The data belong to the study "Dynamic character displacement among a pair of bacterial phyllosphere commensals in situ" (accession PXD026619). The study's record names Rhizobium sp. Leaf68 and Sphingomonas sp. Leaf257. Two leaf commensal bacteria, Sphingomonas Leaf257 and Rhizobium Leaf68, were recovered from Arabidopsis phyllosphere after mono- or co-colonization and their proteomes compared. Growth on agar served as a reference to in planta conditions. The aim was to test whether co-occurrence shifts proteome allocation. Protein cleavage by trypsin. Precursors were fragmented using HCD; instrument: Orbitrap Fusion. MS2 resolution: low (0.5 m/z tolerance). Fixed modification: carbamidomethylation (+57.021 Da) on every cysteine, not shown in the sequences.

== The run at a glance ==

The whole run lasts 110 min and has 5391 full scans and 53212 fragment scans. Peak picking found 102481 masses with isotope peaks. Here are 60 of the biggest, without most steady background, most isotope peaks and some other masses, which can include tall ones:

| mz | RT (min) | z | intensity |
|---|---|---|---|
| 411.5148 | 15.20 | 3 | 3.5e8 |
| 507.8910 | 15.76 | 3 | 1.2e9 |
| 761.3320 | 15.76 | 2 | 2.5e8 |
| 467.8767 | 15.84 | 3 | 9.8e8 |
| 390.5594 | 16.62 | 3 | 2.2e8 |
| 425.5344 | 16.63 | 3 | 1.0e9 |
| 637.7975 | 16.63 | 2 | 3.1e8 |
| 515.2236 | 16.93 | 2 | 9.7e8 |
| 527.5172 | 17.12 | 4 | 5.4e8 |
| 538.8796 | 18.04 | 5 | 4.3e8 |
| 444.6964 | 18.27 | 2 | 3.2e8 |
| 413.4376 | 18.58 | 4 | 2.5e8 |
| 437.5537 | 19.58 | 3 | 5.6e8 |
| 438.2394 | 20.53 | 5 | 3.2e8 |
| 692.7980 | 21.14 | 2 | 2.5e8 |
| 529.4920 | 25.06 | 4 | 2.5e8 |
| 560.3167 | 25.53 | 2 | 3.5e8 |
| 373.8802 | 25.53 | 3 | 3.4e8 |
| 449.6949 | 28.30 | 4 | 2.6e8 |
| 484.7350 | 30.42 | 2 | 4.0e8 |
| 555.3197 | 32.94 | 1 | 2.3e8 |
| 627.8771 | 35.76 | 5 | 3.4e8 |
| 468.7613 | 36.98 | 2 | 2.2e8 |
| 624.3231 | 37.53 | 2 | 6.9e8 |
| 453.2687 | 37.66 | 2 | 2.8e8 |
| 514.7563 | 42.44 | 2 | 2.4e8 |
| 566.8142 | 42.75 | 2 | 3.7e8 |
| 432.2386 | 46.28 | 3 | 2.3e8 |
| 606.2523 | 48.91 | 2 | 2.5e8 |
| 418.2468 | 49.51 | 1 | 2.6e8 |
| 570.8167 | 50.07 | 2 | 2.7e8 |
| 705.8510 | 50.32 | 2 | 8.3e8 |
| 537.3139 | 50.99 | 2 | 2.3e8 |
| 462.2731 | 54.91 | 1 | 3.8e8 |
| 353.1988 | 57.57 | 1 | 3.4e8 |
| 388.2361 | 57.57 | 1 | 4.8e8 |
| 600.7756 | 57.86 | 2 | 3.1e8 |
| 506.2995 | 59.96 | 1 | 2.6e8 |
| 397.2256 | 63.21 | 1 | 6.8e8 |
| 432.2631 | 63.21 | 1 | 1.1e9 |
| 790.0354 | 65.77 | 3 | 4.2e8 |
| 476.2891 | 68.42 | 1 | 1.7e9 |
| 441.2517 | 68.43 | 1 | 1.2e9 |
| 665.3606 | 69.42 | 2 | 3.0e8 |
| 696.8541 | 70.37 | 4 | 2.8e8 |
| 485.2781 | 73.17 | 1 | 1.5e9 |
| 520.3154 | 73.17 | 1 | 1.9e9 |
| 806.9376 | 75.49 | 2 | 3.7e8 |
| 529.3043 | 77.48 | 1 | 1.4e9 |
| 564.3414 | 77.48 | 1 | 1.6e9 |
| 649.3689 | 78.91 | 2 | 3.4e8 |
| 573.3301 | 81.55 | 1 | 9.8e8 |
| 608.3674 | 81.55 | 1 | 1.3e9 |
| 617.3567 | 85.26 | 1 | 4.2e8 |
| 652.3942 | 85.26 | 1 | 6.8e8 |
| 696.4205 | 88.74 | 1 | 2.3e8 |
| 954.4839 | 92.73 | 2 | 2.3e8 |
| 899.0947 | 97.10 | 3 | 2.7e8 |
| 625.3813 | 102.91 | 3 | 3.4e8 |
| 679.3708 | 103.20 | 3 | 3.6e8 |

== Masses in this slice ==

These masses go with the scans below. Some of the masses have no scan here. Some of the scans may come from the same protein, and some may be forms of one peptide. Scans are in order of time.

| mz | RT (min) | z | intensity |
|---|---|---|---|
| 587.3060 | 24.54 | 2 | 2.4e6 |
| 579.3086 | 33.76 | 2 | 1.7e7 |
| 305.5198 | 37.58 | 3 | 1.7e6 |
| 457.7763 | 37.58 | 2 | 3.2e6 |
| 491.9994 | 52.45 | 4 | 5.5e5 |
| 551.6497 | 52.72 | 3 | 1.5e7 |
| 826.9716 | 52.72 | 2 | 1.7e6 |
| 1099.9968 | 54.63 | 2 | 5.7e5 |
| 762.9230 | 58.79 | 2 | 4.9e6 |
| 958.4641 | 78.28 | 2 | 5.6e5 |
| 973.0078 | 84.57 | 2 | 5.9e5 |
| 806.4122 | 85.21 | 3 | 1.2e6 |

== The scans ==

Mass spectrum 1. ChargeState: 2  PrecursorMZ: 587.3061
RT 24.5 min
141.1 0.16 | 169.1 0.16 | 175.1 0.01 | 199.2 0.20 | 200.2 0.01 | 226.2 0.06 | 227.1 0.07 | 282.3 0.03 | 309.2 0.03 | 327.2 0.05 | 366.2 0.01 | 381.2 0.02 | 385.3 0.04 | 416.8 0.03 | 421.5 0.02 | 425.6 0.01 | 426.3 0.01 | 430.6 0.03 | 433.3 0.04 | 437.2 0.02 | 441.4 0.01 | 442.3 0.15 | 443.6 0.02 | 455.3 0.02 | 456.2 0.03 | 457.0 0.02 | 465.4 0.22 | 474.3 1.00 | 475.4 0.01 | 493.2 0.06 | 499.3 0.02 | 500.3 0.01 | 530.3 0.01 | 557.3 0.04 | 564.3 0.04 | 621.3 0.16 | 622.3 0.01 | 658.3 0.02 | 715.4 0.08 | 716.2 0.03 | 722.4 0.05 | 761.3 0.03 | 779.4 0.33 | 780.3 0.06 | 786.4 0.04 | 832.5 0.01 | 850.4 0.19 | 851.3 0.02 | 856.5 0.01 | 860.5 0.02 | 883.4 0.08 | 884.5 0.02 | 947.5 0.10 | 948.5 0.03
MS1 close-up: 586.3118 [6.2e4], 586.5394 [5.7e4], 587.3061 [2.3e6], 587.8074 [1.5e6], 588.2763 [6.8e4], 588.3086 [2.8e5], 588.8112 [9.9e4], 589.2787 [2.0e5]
What each peak is: a2 = 199.2 | b2 = 227.1 | y10-H2O++ = 465.4 | y10++ = 474.3 | y4 = 493.2 | y5 = 564.3 | y6 = 621.3 | y6 iso1 = 622.3 | y7 = 722.4 | y8-H2O = 761.3 | y8 = 779.4 | y8 iso1 = 780.3 | y9 = 850.4 | y9 iso1 = 851.3 | y10 = 947.5 | y10 iso1 = 948.5
Candidate: LIPAGTGAGM(+15.99)NR
Confidence: very high
Could also be: none
From: DNA-directed RNA polymerase subunit beta' (rpoC, A0ABU5LLQ8, Sphingomonas sanguinis)

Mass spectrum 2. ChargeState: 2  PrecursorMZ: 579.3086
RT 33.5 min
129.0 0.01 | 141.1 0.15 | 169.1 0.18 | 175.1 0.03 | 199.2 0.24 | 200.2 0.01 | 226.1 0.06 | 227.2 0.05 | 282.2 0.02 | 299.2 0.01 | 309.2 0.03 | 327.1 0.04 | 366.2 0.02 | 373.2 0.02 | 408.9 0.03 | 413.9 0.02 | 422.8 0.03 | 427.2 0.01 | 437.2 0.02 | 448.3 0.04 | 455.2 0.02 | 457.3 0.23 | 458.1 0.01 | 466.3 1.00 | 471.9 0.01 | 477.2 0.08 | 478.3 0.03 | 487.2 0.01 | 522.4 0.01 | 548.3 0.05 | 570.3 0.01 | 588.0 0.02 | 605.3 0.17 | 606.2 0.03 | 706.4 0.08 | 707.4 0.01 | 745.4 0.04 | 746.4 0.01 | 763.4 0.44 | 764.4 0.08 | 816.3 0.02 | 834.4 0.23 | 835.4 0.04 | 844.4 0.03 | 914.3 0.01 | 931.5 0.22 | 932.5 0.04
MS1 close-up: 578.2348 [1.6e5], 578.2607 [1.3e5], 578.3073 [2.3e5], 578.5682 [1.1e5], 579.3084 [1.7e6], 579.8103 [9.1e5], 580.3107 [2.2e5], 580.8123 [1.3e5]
Relative to scan 1, this peptide measures about 16.00 Da lighter. Shared peaks include scan 1's b2. Shifted by that mass: that scan's y4 to 477.2, y5 to 548.3, y6 to 605.3, y7 to 706.4, y8 to 763.4.
What each peak is: y1 = 175.1 | a2 = 199.2 | b2 = 227.2 | y8-H2O++ = 373.2 | y9-H2O++ = 408.9 | y10-H2O++ = 457.3 | y10++ = 466.3 | y4 = 477.2 | y4 iso1 = 478.3 | y5 = 548.3 | y6 = 605.3 | y6 iso1 = 606.2 | y7 = 706.4 | y7 iso1 = 707.4 | y8-H2O = 745.4 | y8 = 763.4 | y8 iso1 = 764.4 | y9 = 834.4 | y9 iso1 = 835.4 | y10 = 931.5 | y10 iso1 = 932.5
Candidate: LIPAGTGAGMNR
Confidence: very high
Could also be: none
From: DNA-directed RNA polymerase subunit beta' (rpoC, A0ABU5LLQ8, Sphingomonas sanguinis)

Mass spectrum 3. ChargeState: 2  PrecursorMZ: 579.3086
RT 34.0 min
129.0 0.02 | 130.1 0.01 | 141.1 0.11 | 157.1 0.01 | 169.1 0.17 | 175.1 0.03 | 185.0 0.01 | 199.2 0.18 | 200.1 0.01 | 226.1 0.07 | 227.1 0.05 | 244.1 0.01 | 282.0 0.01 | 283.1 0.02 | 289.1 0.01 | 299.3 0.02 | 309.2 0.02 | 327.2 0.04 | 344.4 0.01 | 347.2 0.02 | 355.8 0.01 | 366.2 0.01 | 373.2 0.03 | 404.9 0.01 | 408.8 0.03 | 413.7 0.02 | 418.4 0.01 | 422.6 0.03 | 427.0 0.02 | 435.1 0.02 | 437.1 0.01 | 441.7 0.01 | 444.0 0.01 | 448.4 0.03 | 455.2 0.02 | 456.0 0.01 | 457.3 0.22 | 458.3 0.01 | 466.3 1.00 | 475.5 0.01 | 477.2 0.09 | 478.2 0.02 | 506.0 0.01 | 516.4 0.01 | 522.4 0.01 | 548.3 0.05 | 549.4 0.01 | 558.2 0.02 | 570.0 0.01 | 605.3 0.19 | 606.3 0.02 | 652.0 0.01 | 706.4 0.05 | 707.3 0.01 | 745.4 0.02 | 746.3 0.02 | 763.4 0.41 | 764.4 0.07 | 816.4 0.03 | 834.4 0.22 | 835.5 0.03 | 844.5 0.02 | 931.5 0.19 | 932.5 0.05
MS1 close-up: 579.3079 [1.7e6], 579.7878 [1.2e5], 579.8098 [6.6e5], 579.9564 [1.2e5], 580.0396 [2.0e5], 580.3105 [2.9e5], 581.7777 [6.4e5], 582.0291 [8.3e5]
Same precursor as scan 2 and at about the same time. Shared peaks include that scan's y4, y5, y6, y7, y8, y9, y10 and y10++.
What each peak is: y1 = 175.1 | a2 = 199.2 | y8-H2O++ = 373.2 | y9-H2O++ = 408.8 | y10-H2O++ = 457.3 | y10++ = 466.3 | y4 = 477.2 | y4 iso1 = 478.2 | y5 = 548.3 | y5 iso1 = 549.4 | y6 = 605.3 | y6 iso1 = 606.3 | y7 = 706.4 | y7 iso1 = 707.3 | y8-H2O = 745.4 | y8 = 763.4 | y8 iso1 = 764.4 | y9-H2O = 816.4 | y9 = 834.4 | y9 iso1 = 835.5 | y10 = 931.5 | y10 iso1 = 932.5
Candidate: LIPAGTGAGMNR
Confidence: very high
Could also be: none
From: DNA-directed RNA polymerase subunit beta' (rpoC, A0ABU5LLQ8, Sphingomonas sanguinis)

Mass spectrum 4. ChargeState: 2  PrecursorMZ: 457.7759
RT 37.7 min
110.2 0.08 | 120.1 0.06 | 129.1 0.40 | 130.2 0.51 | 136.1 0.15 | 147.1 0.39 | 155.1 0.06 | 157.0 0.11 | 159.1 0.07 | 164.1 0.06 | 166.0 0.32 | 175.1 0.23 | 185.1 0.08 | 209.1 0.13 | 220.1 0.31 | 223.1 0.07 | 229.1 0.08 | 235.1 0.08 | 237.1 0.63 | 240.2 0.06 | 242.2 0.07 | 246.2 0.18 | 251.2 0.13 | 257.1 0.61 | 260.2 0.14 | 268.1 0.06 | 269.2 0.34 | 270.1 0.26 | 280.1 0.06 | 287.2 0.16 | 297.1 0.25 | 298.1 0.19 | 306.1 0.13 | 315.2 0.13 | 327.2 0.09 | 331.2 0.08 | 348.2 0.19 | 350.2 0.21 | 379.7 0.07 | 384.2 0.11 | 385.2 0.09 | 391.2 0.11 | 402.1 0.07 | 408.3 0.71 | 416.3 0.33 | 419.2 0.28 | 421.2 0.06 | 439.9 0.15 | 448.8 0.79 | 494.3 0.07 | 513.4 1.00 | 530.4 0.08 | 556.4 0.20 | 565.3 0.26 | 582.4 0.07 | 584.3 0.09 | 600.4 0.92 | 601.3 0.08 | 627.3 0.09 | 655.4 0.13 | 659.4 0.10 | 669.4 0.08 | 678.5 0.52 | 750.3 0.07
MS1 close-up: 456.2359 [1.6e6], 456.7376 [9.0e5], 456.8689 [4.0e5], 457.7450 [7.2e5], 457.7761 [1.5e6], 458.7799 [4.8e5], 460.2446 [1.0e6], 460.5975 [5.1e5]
What each peak is: immonium H = 110.2 | y1-H2O = 129.1 | immonium Y = 136.1 | y1 = 147.1 | a2 = 209.1 | b2 = 237.1 | y2-H2O = 242.2 | y2 = 260.2 | y3 = 331.2 | b3 = 350.2 | y7++ = 408.3 | b4 = 421.2 | p-H2O++ = 448.8 | y4 = 494.3 | a5 = 556.4 | y5 = 565.3 | b5 = 584.3 | a6 = 627.3 | b6 = 655.4 | y6 = 678.5 | b7-H2O = 750.3
Candidate: VHLAYAIK
Confidence: very high
Could also be: none
From: Diaminopimelate decarboxylase (lysA, A0A7Y7QV51, Sphingomonas sanguinis)

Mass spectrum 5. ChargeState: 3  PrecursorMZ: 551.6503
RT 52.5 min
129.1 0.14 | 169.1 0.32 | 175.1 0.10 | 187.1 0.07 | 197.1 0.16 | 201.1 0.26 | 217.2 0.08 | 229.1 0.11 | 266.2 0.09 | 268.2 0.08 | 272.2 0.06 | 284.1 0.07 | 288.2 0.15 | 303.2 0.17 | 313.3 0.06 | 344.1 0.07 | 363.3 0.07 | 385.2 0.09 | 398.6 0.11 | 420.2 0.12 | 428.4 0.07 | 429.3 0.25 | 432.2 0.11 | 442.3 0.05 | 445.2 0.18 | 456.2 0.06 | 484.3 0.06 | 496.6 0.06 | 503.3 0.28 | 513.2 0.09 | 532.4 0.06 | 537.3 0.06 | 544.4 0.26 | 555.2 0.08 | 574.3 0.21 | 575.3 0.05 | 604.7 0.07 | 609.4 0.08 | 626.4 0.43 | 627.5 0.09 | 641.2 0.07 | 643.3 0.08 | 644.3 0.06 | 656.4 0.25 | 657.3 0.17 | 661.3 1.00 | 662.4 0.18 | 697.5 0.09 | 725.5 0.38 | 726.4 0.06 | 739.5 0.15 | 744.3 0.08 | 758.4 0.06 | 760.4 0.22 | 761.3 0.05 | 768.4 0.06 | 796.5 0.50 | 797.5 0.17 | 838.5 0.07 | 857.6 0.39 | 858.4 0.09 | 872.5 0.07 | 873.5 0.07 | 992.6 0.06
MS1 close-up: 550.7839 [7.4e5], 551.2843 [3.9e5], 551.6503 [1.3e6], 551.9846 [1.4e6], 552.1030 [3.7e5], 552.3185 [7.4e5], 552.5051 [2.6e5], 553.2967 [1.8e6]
What each peak is: y1 = 175.1 | y2 = 303.2 | b3 = 313.3 | b7++ = 363.3 | y8++ = 429.3 | y3 = 432.2 | b4 = 442.3 | y4 = 503.3 | b5 = 513.2 | y5 = 574.3 | y5 iso1 = 575.3 | b6-NH3 = 609.4 | b6 = 626.4 | b6 iso1 = 627.5 | y6-H2O = 643.3 | y6 = 661.3 | y6 iso1 = 662.4 | a7 or y14-H2O++ = 697.5 | b7 = 725.5 | b7 iso1 = 726.4 | y7 = 760.4 | y7 iso1 = 761.3 | b8 = 796.5 | b8 iso1 = 797.5 | y8 = 857.6 | y8 iso1 = 858.4 | b10 = 992.6
Candidate: KLAEAIVAPVSAAEQR
Confidence: very high
Could also be: none
From: DNA-directed RNA polymerase subunit beta' (rpoC, A0ABU5LLQ8, Sphingomonas sanguinis)

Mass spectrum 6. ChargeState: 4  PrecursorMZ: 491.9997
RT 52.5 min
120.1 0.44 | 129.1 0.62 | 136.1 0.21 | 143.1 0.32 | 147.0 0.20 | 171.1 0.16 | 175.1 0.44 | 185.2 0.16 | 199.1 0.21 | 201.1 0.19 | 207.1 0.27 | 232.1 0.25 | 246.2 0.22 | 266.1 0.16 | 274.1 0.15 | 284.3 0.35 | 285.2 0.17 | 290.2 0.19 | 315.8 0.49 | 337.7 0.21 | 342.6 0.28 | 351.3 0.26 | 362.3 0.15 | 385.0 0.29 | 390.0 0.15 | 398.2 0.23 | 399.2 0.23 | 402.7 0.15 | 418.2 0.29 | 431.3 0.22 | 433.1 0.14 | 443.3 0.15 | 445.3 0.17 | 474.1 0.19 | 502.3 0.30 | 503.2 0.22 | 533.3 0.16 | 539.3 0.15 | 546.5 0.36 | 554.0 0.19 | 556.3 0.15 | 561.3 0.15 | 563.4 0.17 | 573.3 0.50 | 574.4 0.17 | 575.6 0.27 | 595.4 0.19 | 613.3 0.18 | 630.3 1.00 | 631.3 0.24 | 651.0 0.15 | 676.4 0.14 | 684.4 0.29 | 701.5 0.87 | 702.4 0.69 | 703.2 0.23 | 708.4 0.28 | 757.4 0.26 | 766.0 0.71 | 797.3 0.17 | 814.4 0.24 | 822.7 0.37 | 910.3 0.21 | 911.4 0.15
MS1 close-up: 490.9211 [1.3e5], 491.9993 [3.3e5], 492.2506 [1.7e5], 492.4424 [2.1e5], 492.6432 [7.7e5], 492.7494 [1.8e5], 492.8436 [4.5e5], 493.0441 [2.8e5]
What each peak is: none made
Candidate: unassigned

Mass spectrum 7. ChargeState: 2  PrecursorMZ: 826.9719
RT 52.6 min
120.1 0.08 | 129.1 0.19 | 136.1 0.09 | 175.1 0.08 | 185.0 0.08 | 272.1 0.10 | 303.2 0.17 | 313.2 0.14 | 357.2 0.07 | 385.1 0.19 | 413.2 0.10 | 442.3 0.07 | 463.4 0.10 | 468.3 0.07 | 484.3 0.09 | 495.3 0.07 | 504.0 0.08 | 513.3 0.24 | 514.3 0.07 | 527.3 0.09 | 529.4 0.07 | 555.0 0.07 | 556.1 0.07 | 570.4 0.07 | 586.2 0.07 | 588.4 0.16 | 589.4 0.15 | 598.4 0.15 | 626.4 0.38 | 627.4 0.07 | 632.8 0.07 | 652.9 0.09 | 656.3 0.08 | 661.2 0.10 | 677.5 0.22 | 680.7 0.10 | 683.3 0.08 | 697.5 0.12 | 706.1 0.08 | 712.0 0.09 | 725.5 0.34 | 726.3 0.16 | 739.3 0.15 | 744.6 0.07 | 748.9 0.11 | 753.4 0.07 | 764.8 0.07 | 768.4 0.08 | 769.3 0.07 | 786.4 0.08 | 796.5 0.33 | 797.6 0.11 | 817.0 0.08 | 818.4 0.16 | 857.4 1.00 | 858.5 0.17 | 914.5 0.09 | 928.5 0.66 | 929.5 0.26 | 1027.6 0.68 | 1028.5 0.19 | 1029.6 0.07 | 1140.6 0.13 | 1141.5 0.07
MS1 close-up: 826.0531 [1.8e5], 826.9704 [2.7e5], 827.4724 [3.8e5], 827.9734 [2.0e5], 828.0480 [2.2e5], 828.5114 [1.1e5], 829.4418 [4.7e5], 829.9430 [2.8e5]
Same neutral mass as scan 5, in a different charge state and at about the same time. Shared peaks include that scan's b5, b6, b7, b8, y1, y2, y6 and y8.
What each peak is: y1 = 175.1 | y2 = 303.2 | b3 = 313.2 | b4 = 442.3 | b5-H2O = 495.3 | b5 = 513.3 | a6 = 598.4 | b6 = 626.4 | b6 iso1 = 627.4 | y6 = 661.2 | a7 or y14-H2O++ = 697.5 | b7 = 725.5 | a8 = 768.4 | b8 = 796.5 | b8 iso1 = 797.6 | y8 = 857.4 | y8 iso1 = 858.5 | y9 = 928.5 | y9 iso1 = 929.5 | y10 = 1027.6 | y10 iso1 = 1028.5 | y11 = 1140.6 | y11 iso1 = 1141.5
Candidate: KLAEAIVAPVSAAEQR
Confidence: very high
Could also be: none
From: DNA-directed RNA polymerase subunit beta' (rpoC, A0ABU5LLQ8, Sphingomonas sanguinis)

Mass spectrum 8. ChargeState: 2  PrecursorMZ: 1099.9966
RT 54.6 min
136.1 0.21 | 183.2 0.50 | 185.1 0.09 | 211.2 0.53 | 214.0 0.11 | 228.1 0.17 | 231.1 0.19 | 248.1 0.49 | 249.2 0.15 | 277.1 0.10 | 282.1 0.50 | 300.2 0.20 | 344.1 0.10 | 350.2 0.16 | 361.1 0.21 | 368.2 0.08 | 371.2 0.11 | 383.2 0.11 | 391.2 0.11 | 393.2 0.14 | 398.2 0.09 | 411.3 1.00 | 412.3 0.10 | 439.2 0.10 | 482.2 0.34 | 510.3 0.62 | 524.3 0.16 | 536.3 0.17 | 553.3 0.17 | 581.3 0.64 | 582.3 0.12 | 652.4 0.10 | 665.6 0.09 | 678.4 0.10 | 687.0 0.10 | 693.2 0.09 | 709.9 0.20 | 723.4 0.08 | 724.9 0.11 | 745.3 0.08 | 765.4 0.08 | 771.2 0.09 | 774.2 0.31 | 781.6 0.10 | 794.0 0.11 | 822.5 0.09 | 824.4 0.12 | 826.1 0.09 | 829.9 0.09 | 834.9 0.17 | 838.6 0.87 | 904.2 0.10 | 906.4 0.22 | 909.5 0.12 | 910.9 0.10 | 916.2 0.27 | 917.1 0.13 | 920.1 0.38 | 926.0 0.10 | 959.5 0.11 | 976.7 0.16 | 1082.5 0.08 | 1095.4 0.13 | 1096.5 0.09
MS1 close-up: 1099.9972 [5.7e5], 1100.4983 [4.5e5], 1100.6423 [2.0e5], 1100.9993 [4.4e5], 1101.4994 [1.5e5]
What each peak is: immonium Y = 136.1 | a2 = 183.2 | b2 = 211.2 | y2-NH3 = 231.1 | y2 = 248.1 | b3 = 282.1 | y3-NH3 = 344.1 | y3 = 361.1 | a4 = 383.2 | b4-H2O = 393.2 | b4 = 411.3 | b4 iso1 = 412.3 | b5 = 510.3 | y4 = 524.3 | a6 = 553.3 | b6 = 581.3 | b6 iso1 = 582.3 | b7 = 678.4 | b16++ = 745.3 | b8 = 765.4 | b17++ = 774.2 | b9 = 822.5 | b18++ = 838.6 | b19++ = 920.1 | b10 = 959.5 | y10 = 1082.5
Candidate: PLAEVAPSGHGTDADAGEYLND
Confidence: very high
Could also be: none
From: DNA-directed RNA polymerase subunit beta' (rpoC, A0ABU5LLQ8, Sphingomonas sanguinis)

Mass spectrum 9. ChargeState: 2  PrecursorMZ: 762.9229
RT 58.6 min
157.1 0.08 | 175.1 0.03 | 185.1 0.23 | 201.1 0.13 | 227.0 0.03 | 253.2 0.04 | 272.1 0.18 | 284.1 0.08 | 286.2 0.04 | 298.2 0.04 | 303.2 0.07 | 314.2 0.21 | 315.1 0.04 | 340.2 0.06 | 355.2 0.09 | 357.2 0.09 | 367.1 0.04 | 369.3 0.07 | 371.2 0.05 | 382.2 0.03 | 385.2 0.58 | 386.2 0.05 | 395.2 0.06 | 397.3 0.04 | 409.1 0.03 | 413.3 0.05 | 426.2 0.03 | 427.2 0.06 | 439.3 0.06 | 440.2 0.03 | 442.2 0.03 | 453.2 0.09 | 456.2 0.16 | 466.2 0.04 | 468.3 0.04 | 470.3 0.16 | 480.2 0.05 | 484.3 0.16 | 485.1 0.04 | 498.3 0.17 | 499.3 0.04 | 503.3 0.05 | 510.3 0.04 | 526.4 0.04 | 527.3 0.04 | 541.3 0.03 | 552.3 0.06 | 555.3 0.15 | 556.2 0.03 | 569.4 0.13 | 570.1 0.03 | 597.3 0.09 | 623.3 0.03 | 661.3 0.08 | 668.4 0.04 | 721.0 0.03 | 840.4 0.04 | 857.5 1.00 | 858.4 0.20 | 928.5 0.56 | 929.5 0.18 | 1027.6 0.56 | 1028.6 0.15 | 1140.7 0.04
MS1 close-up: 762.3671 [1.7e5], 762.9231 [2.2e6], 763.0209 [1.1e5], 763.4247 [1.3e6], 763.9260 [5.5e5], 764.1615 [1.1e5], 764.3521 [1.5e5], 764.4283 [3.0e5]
Against scan 5, the neutral mass is about 128.10 Da lighter. Shared peaks include scan 5's y1, y2, y4, y6 and y8. Moved by the same mass: scan 5's b3 to 185.1 (b2 here), b4 to 314.2 (b3 here), b5 to 385.2 (b4 here), b6 to 498.3 (b5 here), b7 to 597.3 (b6 here).
What each peak is: y1-H2O or a2 = 157.1 | y1 = 175.1 | b2 = 185.1 | y2 = 303.2 | b3 = 314.2 | a4 = 357.2 | b4 = 385.2 | b4 iso1 = 386.2 | a5 = 470.3 | b5-H2O = 480.2 | b5 = 498.3 | b5 iso1 = 499.3 | y4 = 503.3 | a6 = 569.4 | b6 = 597.3 | y6 = 661.3 | b7 = 668.4 | y8-NH3 = 840.4 | y8 = 857.5 | y8 iso1 = 858.4 | y9 = 928.5 | y9 iso1 = 929.5 | y10 = 1027.6 | y10 iso1 = 1028.6 | y11 = 1140.7
Candidate: LAEAIVAPVSAAEQR
Confidence: very high
Could also be: none
From: DNA-directed RNA polymerase subunit beta' (rpoC, A0ABU5LLQ8, Sphingomonas sanguinis)

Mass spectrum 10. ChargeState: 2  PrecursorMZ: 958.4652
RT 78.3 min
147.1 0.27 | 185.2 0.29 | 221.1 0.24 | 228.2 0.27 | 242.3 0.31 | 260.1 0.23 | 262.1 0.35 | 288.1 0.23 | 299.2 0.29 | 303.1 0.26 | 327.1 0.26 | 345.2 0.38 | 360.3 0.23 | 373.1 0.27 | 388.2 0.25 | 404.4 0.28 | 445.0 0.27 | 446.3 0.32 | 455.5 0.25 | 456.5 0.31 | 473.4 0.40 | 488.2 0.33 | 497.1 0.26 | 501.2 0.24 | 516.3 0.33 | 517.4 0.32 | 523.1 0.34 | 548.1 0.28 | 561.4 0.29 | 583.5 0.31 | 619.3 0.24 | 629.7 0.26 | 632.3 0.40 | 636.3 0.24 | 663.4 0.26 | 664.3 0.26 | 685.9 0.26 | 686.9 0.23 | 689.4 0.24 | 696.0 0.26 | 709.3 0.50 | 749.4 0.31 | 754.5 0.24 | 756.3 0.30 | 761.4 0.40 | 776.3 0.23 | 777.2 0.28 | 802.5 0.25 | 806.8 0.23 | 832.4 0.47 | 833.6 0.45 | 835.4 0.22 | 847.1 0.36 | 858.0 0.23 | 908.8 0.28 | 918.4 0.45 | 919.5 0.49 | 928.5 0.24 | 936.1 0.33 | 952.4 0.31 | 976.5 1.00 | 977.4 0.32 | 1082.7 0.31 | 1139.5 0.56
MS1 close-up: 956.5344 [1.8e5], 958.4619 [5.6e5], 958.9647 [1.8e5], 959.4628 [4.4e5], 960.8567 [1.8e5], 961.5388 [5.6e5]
What each peak is: b2 = 185.2 | b3 = 242.3 | y2 = 262.1 | a4 = 345.2 | b4 = 373.1 | y4 = 446.3 | b5 = 501.2 | y5 = 561.4 | y6 = 632.3 | a6 = 636.3 | b6 = 664.3 | a7 = 749.4 | y7 = 761.4 | y8 = 832.4 | y9 = 919.5 | y10 = 976.5 | y10 iso1 = 977.4 | y11 = 1139.5
Candidate: LAGMQYLYGSAEADAISR
Confidence: very high
Could also be: none
From: Acid phosphatase (SB4_02260, A0A147J2H5, Sphingomonas sanguinis)

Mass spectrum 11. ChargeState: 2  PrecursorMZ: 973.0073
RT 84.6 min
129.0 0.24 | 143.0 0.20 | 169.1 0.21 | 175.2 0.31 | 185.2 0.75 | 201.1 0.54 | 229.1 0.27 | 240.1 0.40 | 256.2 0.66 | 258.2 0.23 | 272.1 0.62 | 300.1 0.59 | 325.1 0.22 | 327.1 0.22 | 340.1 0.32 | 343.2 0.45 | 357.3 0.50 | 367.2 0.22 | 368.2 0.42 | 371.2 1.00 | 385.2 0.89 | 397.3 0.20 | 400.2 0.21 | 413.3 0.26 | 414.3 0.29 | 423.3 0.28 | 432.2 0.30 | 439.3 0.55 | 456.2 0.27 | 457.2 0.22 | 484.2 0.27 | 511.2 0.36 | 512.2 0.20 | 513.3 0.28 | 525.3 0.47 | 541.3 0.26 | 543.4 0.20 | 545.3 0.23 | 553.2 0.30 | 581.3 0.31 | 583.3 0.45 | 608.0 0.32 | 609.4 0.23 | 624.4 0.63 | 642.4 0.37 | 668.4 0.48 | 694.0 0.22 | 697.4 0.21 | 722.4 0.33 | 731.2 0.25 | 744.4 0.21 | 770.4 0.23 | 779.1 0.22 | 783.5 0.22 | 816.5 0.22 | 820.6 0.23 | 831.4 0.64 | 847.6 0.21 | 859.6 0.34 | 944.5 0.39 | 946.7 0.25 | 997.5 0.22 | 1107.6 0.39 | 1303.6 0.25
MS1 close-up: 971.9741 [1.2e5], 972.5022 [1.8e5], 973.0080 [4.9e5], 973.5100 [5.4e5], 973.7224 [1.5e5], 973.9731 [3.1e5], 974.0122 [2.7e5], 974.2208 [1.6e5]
What each peak is: y1 = 175.2 | b2 = 185.2 | b3 = 256.2 | a4 = 357.3 | b4-H2O = 367.2 | b4 = 385.2 | y3 = 423.3 | b5 = 484.2 | a6 = 513.3 | b6 = 541.3 | y9-H2O++ = 545.3 | y5 = 581.3 | b7-H2O = 624.4 | b7 = 642.4 | y6 = 668.4 | y12-H2O++ = 694.0 | y7 = 831.4 | y8 = 944.5 | y9 = 1107.6 | y11 = 1303.6
Candidate: IAAEVGTPVYIYSASTFR
Confidence: very high
Could also be: none
From: Diaminopimelate decarboxylase (lysA, A0A7Y7QV51, Sphingomonas sanguinis)

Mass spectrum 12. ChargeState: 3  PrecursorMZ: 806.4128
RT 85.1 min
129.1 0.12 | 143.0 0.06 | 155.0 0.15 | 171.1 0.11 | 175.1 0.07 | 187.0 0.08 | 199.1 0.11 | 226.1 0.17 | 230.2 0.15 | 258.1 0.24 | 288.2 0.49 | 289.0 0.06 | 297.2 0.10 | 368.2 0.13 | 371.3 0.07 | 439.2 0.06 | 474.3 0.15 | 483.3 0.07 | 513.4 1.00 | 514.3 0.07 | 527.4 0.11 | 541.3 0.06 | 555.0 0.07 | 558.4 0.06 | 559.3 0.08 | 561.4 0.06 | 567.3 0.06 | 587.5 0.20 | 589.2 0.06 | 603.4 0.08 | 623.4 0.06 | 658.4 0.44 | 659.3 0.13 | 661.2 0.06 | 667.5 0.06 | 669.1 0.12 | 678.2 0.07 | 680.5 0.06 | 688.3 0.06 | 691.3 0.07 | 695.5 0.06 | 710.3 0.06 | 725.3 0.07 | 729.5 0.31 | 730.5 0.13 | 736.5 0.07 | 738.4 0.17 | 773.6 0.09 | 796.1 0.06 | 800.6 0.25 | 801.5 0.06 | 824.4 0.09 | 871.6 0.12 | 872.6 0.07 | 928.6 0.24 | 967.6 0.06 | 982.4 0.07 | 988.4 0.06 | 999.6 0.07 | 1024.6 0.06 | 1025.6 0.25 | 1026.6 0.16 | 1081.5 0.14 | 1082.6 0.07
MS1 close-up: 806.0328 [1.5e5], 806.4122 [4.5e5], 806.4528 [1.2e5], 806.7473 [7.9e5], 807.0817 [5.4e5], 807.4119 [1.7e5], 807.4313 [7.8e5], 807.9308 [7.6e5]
What each peak is: y1 = 175.1 | a2 = 230.2 | b2 or b4++ = 258.1 | y2 = 288.2 | y4 = 474.3 | y11++ = 513.4 | b10++ = 541.3 | y5 = 587.5 | y13-H2O++ = 603.4 | y6 = 658.4 | y6 iso1 = 659.3 | y14++ = 669.1 | y7 = 729.5 | y7 iso1 = 730.5 | b14-H2O++ = 736.5 | y8 = 800.6 | y8 iso1 = 801.5 | y9 = 871.6 | y9 iso1 = 872.6 | y10 = 928.6 | b9 = 982.4 | y11 = 1025.6 | y11 iso1 = 1026.6 | b10 = 1081.5 | b10 iso1 = 1082.6
Candidate: AWEQSDGHAVLPTPGAAAAIADLR
Confidence: very high
Could also be: none
From: Acid phosphatase (SB4_02260, A0A147J2H5, Sphingomonas sanguinis)

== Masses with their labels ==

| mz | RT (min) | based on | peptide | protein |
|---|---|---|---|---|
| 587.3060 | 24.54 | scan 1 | LIPAGTGAGM(+15.99)NR | rpoC |
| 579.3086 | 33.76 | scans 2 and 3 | LIPAGTGAGMNR | rpoC |
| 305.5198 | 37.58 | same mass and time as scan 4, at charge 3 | VHLAYAIK | lysA |
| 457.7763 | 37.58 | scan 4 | VHLAYAIK | lysA |
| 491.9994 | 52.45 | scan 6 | unlabelled | - |
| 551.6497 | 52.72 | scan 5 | KLAEAIVAPVSAAEQR | rpoC |
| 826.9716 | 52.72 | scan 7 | KLAEAIVAPVSAAEQR | rpoC |
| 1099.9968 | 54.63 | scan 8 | PLAEVAPSGHGTDADAGEYLND | rpoC |
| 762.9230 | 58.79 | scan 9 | LAEAIVAPVSAAEQR | rpoC |
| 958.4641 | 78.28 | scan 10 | LAGMQYLYGSAEADAISR | Acid phosphatase (A0A147J2H5) |
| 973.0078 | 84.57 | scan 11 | IAAEVGTPVYIYSASTFR | lysA |
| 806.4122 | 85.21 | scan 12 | AWEQSDGHAVLPTPGAAAAIADLR | Acid phosphatase (A0A147J2H5) |

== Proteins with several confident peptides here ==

- Scans 1, 2, 3, 5, 7, 8 and 9: 4 peptides of DNA-directed RNA polymerase subunit beta' (rpoC, A0ABU5LLQ8, Sphingomonas sanguinis). These scans cover residues 1345-1356, 1374-1389 and 1407-1428 of its 1428 residues.
- Scans 4 and 11: 2 peptides of Diaminopimelate decarboxylase (lysA, A0A7Y7QV51, Sphingomonas sanguinis). These scans cover residues 21-38 and 54-61 of its 420 residues.
- Scans 10 and 12: 2 peptides of Acid phosphatase (SB4_02260, A0A147J2H5, Sphingomonas sanguinis). These scans cover residues 36-53 and 131-154 of its 288 residues.